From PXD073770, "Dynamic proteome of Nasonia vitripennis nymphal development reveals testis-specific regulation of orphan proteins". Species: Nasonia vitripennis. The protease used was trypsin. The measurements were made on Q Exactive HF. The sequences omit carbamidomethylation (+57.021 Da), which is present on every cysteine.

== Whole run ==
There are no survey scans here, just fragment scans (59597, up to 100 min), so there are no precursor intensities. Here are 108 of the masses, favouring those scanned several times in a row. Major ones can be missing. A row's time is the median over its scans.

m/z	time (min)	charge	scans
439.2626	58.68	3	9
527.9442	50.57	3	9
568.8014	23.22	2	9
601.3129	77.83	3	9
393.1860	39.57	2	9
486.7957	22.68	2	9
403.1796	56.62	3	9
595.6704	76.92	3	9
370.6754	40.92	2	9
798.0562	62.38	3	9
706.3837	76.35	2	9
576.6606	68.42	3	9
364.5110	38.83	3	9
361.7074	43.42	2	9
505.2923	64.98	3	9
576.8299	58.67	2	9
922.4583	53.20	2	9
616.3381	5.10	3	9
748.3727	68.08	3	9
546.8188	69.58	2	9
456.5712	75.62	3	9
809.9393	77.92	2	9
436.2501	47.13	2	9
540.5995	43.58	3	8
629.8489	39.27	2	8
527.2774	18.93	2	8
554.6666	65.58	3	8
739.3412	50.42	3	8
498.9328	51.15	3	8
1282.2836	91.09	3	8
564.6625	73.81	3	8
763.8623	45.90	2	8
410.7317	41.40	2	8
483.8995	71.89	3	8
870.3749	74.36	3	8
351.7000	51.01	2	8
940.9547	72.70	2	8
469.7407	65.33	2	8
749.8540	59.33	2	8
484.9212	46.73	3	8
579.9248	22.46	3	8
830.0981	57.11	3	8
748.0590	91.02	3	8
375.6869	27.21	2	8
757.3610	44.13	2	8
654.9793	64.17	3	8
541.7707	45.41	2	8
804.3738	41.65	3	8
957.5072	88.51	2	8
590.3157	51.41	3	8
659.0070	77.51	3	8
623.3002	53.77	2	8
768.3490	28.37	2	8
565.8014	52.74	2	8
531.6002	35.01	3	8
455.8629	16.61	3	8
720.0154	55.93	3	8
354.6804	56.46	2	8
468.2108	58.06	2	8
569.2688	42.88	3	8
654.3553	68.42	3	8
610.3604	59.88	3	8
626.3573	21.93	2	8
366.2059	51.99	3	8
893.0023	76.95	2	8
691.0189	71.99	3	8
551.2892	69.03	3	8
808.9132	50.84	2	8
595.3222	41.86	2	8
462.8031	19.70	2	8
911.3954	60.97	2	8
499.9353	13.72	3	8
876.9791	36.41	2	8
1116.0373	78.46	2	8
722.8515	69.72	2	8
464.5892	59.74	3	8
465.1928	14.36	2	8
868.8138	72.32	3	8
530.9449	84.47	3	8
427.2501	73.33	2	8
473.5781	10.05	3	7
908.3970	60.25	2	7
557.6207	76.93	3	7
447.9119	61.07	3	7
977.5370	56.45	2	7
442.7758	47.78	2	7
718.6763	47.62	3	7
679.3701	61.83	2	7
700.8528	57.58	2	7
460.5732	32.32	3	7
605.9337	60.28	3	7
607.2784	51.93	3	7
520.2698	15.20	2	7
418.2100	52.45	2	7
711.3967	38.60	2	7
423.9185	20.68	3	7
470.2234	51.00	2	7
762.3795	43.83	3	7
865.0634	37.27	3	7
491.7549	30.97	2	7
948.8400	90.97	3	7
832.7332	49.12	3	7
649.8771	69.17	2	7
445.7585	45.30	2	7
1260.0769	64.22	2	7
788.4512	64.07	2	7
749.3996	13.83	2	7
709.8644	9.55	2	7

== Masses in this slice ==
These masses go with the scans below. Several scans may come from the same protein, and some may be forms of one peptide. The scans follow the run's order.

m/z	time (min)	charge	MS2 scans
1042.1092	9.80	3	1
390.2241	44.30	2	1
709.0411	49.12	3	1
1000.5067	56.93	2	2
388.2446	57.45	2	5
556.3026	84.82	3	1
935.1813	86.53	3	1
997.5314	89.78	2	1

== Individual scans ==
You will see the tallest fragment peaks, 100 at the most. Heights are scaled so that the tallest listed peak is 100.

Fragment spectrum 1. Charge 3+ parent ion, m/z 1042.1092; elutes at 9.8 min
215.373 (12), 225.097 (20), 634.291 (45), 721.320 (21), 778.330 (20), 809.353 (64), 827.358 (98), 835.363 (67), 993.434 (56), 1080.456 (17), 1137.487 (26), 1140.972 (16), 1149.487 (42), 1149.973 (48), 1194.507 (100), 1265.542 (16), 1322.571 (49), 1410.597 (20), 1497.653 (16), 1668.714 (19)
Fragment annotation:
ion	m/z
y16	1194.51
b9	827.36
y11	835.36
b9-H2O	809.35
y13	993.43
y18	1322.57
y8	634.29
y30²⁺	1149.49
y15	1137.49
y9	721.32
y10	778.33
b2	225.10
y14	1080.46
y17	1265.54
y30-NH3²⁺	1140.97
Sequence: SHVGNSSSAPSGSSNTGGGSSGAGGSGTGGSGGGGSGSR
Certainty: 90%
Could also be: none found
Protein: E3 ubiquitin-protein ligase UBR5 (A0A7M7HGS1)

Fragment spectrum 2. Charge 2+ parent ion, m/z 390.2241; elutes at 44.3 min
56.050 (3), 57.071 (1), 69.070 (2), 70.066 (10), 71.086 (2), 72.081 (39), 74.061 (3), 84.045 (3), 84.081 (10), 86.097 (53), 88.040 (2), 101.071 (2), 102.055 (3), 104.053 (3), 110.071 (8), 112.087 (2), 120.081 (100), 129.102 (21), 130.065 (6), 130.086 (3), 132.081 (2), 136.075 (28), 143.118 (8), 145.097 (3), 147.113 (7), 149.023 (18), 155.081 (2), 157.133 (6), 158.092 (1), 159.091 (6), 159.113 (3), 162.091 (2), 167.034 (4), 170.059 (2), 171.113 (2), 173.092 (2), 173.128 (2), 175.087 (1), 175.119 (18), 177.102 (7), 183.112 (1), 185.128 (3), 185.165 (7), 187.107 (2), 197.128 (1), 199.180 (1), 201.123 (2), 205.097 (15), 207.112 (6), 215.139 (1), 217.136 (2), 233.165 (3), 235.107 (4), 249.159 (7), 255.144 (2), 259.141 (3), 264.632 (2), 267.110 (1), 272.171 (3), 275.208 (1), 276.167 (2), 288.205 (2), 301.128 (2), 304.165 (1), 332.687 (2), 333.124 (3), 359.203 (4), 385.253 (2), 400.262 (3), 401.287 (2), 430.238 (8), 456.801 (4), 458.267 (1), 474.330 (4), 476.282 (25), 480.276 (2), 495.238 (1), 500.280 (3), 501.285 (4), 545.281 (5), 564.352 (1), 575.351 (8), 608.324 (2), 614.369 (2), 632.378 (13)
Fragment annotation:
ion	m/z
F immonium	120.08
L/I immonium	86.10
V immonium	72.08
y4	476.28
y1	175.12
b2	205.10
y6	632.38
y5	575.35
a2	177.10
y2-NH3	259.14
internal VS-CO	159.11
T immonium	74.06
internal VS	187.11
y2	276.17
internal SL	201.12
R-NH3 immonium	112.09
internal SL-CO	173.13
y1-NH3	158.09
internal SL-H2O	183.11
b3	304.17
internal LT	215.14
y4-H2O	458.27
internal LT-H2O	197.13
Sequence: FGVSLTR
Certainty: 99%
Could also be: none found
Protein: E3 ubiquitin-protein ligase UBR5 (A0A7M7HGS1)

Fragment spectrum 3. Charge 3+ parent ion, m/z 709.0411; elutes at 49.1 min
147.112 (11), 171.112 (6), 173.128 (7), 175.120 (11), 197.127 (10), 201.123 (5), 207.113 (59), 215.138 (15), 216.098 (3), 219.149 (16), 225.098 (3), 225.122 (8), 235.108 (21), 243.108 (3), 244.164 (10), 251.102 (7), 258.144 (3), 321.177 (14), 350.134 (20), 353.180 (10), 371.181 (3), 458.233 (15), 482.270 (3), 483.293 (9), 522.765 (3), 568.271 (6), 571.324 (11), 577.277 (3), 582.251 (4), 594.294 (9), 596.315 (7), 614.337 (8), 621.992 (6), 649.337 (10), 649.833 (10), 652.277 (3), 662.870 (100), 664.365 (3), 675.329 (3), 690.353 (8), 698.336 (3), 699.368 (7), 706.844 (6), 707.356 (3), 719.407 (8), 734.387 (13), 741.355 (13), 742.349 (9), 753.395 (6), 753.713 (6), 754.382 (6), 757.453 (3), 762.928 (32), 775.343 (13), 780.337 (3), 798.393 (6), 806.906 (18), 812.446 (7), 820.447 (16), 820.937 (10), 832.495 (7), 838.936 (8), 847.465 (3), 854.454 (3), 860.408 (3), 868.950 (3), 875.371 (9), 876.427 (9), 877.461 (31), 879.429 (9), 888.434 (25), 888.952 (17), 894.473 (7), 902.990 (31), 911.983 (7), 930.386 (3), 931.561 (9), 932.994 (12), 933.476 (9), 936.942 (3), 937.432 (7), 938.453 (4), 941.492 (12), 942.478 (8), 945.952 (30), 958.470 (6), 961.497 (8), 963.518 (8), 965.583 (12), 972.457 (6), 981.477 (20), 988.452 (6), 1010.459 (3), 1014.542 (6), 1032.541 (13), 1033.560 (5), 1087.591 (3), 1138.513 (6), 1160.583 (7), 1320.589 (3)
Fragment annotation:
ion	m/z
y12²⁺	662.87
y14²⁺	762.93
y16²⁺	877.46
y15²⁺	820.45
a2	215.14
y17-NH3²⁺	932.99
y17²⁺	941.49
y1	175.12
b3-H2O	353.18
b8-H2O	879.43
y13²⁺	719.41
b2-H2O	225.12
y11²⁺	614.34
b9-NH3	937.43
y9	1014.54
b5-H2O	582.25
y16-NH3²⁺	868.95
y7	757.45
b12-H2O²⁺	675.33
Sequence: ELQNDSIPGRQEEAIVVAR with an M+1 precursor
Certainty: 99%
Could also be: none found
Protein: E3 ubiquitin-protein ligase UBR5 (A0A7M7HGS1)

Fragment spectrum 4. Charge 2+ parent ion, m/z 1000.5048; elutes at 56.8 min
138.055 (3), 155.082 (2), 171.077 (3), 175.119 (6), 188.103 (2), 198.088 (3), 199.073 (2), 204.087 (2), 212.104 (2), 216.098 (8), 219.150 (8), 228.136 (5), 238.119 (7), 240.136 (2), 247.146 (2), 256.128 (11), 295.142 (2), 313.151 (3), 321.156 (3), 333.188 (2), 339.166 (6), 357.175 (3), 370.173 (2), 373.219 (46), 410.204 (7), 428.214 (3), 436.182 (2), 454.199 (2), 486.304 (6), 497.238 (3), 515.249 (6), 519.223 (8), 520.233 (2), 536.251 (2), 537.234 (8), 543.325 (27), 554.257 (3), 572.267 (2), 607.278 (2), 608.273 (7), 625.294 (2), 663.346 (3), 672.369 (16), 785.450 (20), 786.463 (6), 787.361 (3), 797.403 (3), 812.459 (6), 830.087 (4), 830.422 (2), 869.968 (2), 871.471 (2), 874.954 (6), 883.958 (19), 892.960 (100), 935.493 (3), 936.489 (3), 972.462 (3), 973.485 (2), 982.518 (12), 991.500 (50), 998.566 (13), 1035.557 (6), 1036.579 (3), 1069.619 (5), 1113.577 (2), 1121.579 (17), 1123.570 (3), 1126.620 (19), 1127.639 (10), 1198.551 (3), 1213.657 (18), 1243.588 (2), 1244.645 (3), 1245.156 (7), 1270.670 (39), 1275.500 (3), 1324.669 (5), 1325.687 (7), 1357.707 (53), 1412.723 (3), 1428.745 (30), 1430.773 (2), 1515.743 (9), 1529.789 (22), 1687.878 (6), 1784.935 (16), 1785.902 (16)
Fragment annotation:
ion	m/z
y19²⁺	892.96
y14	1357.71
p-H2O²⁺	991.50
y3	373.22
y13	1270.67
y15	1428.75
y5	543.33
y16	1529.79
y7	785.45
y19-H2O²⁺	883.96
y11	1126.62
y12	1213.66
y19	1784.94
y6	672.37
y9	998.57
internal PGT	256.13
b2	216.10
internal PGT-H2O	238.12
internal PGTTAS	515.25
y4	486.30
y1	175.12
y18	1687.88
b2-H2O	198.09
internal PGTTA	428.21
y20²⁺	936.49
b6-H2O	554.26
b3	313.15
internal PGTT	357.18
b9	787.36
b7-H2O	625.29
b3-H2O	295.14
b5-NH3	454.20
b6	572.27
a2	188.10
b4	370.17
internal PG	155.08
b2-NH3	199.07
Sequence: QSPGTTASGSGANVLEGLPTR
Certainty: 99%
Could also be: none found
Protein: E3 ubiquitin-protein ligase UBR5 (A0A7M7HGS1)

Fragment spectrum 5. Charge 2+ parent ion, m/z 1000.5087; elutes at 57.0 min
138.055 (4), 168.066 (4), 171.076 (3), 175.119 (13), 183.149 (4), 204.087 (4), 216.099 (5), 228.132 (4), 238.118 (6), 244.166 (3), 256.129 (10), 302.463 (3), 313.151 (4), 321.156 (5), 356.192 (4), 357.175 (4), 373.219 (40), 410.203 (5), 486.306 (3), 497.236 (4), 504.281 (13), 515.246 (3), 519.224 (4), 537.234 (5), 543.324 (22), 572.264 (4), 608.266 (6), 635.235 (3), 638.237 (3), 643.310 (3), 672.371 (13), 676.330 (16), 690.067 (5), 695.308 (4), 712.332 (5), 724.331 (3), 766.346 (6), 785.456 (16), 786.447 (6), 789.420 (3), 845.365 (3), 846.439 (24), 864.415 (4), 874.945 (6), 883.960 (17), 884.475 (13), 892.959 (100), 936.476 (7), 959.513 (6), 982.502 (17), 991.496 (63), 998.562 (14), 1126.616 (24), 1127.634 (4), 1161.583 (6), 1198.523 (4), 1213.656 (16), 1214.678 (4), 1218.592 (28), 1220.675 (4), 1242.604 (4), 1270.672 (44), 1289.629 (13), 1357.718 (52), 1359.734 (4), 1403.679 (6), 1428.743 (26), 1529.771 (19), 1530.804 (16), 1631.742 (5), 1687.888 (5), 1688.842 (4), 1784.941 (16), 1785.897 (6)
The same precursor as scan 4 and at about the same time. Recurring here: scan 4's y13, y14, y15, y16, y18, y19, y19²⁺ and y20²⁺.
Fragment annotation:
ion	m/z
y19²⁺	892.96
p-H2O²⁺	991.50
y14	1357.72
y13	1270.67
y3	373.22
y15	1428.74
y11	1126.62
y5	543.32
y16	1529.77
y19-H2O²⁺	883.96
y7	785.46
y12	1213.66
y19	1784.94
y9	998.56
y1	175.12
y6	672.37
internal PGT	256.13
y20²⁺	936.48
internal PGT-H2O	238.12
y18	1687.89
b2	216.10
b8-H2O	712.33
b3	313.15
b14-NH3	1198.52
b6	572.26
y3-NH3	356.19
internal PGTT	357.18
y4	486.31
internal PGTTAS	515.25
b7	643.31
Sequence: QSPGTTASGSGANVLEGLPTR
Certainty: 99%
Could also be: none found
Protein: E3 ubiquitin-protein ligase UBR5 (A0A7M7HGS1)

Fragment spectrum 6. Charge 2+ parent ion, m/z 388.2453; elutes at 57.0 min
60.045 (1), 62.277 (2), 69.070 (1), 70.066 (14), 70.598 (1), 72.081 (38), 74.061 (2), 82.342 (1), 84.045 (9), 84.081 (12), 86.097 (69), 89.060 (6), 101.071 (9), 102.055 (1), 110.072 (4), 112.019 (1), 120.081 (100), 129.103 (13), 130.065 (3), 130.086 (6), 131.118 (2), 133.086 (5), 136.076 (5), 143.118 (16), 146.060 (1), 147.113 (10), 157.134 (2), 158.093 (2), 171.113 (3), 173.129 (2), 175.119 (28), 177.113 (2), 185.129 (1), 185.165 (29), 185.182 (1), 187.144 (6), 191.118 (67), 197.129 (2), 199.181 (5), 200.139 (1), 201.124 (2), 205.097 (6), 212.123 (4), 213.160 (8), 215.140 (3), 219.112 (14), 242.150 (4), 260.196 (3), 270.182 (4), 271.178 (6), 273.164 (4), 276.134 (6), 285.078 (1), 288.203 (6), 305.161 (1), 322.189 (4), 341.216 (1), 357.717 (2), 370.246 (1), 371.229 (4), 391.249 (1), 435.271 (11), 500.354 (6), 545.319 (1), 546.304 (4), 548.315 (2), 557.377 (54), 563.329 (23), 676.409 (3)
Fragment annotation:
ion	m/z
F immonium	120.08
L/I immonium	86.10
a2	191.12
y5	557.38
V immonium	72.08
internal IV-CO	185.17
y1	175.12
internal GI-CO	143.12
b2	219.11
internal IV	213.16
y2-NH3	271.18
b3	276.13
internal FG	205.10
y2	288.20
y4	500.35
internal GIV	270.18
internal GI	171.11
y1-NH3	158.09
y3-NH3	370.25
Sequence: AFGIVIR
Certainty: 60%
Could also be: none of these (confidence 40%)
Protein: E3 ubiquitin-protein ligase UBR5 (A0A7M7HGS1), if the peptide is right

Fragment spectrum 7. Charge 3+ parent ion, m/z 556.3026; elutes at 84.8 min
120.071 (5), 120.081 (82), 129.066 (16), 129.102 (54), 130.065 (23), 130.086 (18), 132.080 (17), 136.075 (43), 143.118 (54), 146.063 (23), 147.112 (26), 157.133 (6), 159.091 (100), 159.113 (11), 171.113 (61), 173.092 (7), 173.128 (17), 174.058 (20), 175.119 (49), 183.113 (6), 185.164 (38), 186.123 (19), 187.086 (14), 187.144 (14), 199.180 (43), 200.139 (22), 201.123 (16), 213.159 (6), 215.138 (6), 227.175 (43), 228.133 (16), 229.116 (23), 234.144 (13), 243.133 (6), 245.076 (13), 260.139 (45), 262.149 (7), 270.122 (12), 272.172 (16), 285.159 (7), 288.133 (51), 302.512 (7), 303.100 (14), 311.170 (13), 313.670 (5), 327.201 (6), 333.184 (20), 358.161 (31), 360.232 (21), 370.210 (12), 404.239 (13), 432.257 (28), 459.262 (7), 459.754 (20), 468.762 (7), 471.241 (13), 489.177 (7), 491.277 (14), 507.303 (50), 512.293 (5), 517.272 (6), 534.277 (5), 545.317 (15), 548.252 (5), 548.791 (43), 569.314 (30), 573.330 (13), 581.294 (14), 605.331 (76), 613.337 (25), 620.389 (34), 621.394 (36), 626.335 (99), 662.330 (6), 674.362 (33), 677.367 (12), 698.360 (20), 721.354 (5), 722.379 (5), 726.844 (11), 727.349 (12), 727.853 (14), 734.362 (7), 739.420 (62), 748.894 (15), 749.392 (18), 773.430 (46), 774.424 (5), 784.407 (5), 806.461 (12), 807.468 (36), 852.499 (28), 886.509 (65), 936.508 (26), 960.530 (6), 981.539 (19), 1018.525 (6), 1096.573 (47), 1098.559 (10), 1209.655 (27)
Fragment annotation:
ion	m/z
W immonium	159.09
y6	626.34
y11²⁺	605.33
y7	739.42
b2	171.11
a2	143.12
y1	175.12
y10	1096.57
y10²⁺	548.79
internal LDE	358.16
y5	569.31
y4	432.26
y8	852.50
y11	1209.66
y3	333.18
y12²⁺	698.36
y9	981.54
y13²⁺ M+1	749.39
y13²⁺	748.89
y9²⁺	491.28
internal LDEL	471.24
y7²⁺	370.21
y5²⁺	285.16
y2	262.15
y14²⁺	784.41
y6²⁺	313.67
Sequence: VATWLDELLGHVASR
Certainty: 99%
Could also be: none found
Protein: E3 ubiquitin-protein ligase UBR5 (A0A7M7HGS1)

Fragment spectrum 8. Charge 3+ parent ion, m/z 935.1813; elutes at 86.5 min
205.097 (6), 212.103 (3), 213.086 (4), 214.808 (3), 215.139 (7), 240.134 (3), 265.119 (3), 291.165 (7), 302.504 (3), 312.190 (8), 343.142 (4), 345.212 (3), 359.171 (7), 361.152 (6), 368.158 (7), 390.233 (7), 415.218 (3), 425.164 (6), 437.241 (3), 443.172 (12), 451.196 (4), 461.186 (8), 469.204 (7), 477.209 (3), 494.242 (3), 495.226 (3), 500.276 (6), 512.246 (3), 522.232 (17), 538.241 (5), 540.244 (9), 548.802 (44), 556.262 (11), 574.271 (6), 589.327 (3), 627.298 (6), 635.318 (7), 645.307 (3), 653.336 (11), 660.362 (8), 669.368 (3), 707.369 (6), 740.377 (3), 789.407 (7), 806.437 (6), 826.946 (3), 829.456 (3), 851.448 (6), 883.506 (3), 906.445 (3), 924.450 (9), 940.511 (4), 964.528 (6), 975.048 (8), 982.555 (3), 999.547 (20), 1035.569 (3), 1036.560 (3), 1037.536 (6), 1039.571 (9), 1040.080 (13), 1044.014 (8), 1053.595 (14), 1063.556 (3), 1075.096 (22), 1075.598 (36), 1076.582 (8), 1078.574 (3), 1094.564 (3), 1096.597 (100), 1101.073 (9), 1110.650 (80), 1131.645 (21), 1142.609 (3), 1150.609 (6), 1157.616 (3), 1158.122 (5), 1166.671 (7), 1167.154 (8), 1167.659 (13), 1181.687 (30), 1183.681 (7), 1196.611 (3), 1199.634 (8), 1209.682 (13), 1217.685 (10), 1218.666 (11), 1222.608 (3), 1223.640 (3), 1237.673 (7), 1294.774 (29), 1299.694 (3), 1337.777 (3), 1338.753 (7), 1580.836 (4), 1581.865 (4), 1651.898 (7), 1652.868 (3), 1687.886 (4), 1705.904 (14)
Fragment annotation:
ion	m/z
y11	1096.60
y11²⁺	548.80
y21²⁺ M+1	1075.60
y21²⁺	1075.10
y22²⁺	1131.65
y10	999.55
b5-H2O	522.23
b16	1705.90
y23²⁺ M+1	1167.66
y12	1209.68
y20²⁺ M+1	1040.08
b6	653.34
y24²⁺	1217.69
y20²⁺	1039.57
b5	540.24
b9	924.45
y23²⁺	1167.15
y7	660.36
y19²⁺	975.05
y4	390.23
y3	291.17
b4	469.20
b6-H2O	635.32
b3	368.16
y16	1651.90
y8	789.41
b2	205.10
b10	1037.54
b11	1150.61
y10²⁺	500.28
y15	1580.84
b16-H2O	1687.89
b4-H2O	451.20
y13	1337.78
a5	512.25
b9-H2O	906.45
y11-H2O	1078.57
b22²⁺	1142.61
y6	589.33
internal YT	265.12
internal PPLE	437.24
Sequence: GFYTAIAEALLANEKLPPLEAAQVGSK with an M+2 precursor
Certainty: 99%
Could also be: none found
Protein: E3 ubiquitin-protein ligase UBR5 (A0A7M7HGS1)

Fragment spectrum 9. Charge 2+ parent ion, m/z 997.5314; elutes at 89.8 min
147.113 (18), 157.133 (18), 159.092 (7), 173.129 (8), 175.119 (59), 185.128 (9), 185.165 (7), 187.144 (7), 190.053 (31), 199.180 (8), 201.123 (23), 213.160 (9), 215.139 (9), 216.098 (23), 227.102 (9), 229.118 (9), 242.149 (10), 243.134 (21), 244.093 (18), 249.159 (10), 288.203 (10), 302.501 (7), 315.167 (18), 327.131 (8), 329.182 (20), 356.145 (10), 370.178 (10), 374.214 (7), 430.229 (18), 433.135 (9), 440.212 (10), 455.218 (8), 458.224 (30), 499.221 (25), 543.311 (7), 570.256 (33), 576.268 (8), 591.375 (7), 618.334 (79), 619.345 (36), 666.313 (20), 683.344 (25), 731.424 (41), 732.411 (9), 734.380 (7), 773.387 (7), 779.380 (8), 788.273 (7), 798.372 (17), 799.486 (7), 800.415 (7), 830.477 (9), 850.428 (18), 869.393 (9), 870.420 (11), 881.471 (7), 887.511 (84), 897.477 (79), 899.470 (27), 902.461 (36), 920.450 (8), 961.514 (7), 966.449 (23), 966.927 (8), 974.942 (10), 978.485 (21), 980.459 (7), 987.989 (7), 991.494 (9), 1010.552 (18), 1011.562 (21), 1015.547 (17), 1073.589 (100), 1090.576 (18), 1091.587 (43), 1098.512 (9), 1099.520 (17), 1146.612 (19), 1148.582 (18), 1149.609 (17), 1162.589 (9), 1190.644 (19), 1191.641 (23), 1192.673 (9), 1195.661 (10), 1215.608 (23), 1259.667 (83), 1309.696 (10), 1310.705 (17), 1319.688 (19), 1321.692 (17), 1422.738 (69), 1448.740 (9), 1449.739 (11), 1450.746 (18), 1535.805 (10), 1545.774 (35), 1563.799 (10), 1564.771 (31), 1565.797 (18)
Fragment annotation:
ion	m/z
y9	1073.59
y8	887.51
y10	1259.67
y5	618.33
y11	1422.74
y1	175.12
y6	731.42
b5	458.22
internal SGA	216.10
b2	243.13
internal SGAL	329.18
a5	430.23
y12	1535.81
b5-H2O	440.21
internal GAL	242.15
a2	215.14
b8	920.45
b7	734.38
W immonium	159.09
y3	374.21
Sequence: LESGALYWWGVLPFAQR with an M+1 precursor
Certainty: 90%
Could also be: none found
Protein: E3 ubiquitin-protein ligase UBR5 (A0A7M7HGS1)

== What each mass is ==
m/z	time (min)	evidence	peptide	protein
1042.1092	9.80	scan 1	SHVGNSSSAPSGSSNTGGGSSGAGGSGTGGSGGGGSGSR	E3 ubiquitin-protein ligase UBR5 (A0A7M7HGS1)
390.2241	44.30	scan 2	FGVSLTR	E3 ubiquitin-protein ligase UBR5 (A0A7M7HGS1)
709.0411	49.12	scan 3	ELQNDSIPGRQEEAIVVAR with an M+1 precursor	E3 ubiquitin-protein ligase UBR5 (A0A7M7HGS1)
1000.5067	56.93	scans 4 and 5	QSPGTTASGSGANVLEGLPTR	E3 ubiquitin-protein ligase UBR5 (A0A7M7HGS1)
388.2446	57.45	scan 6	AFGIVIR (uncertain)	E3 ubiquitin-protein ligase UBR5 (A0A7M7HGS1), if the peptide is right
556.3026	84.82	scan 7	VATWLDELLGHVASR	E3 ubiquitin-protein ligase UBR5 (A0A7M7HGS1)
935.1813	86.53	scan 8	GFYTAIAEALLANEKLPPLEAAQVGSK with an M+2 precursor	E3 ubiquitin-protein ligase UBR5 (A0A7M7HGS1)
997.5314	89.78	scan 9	LESGALYWWGVLPFAQR with an M+1 precursor	E3 ubiquitin-protein ligase UBR5 (A0A7M7HGS1)

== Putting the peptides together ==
- Scans 1, 2, 3, 4, 5, 7, 8 and 9: 7 peptides of E3 ubiquitin-protein ligase UBR5 (A0A7M7HGS1). These scans cover residues 92-130, 459-473, 503-519, 1360-1378, 1798-1804, 2071-2091 and 2436-2462 of its 2938 residues. Scan 6 may belong here too.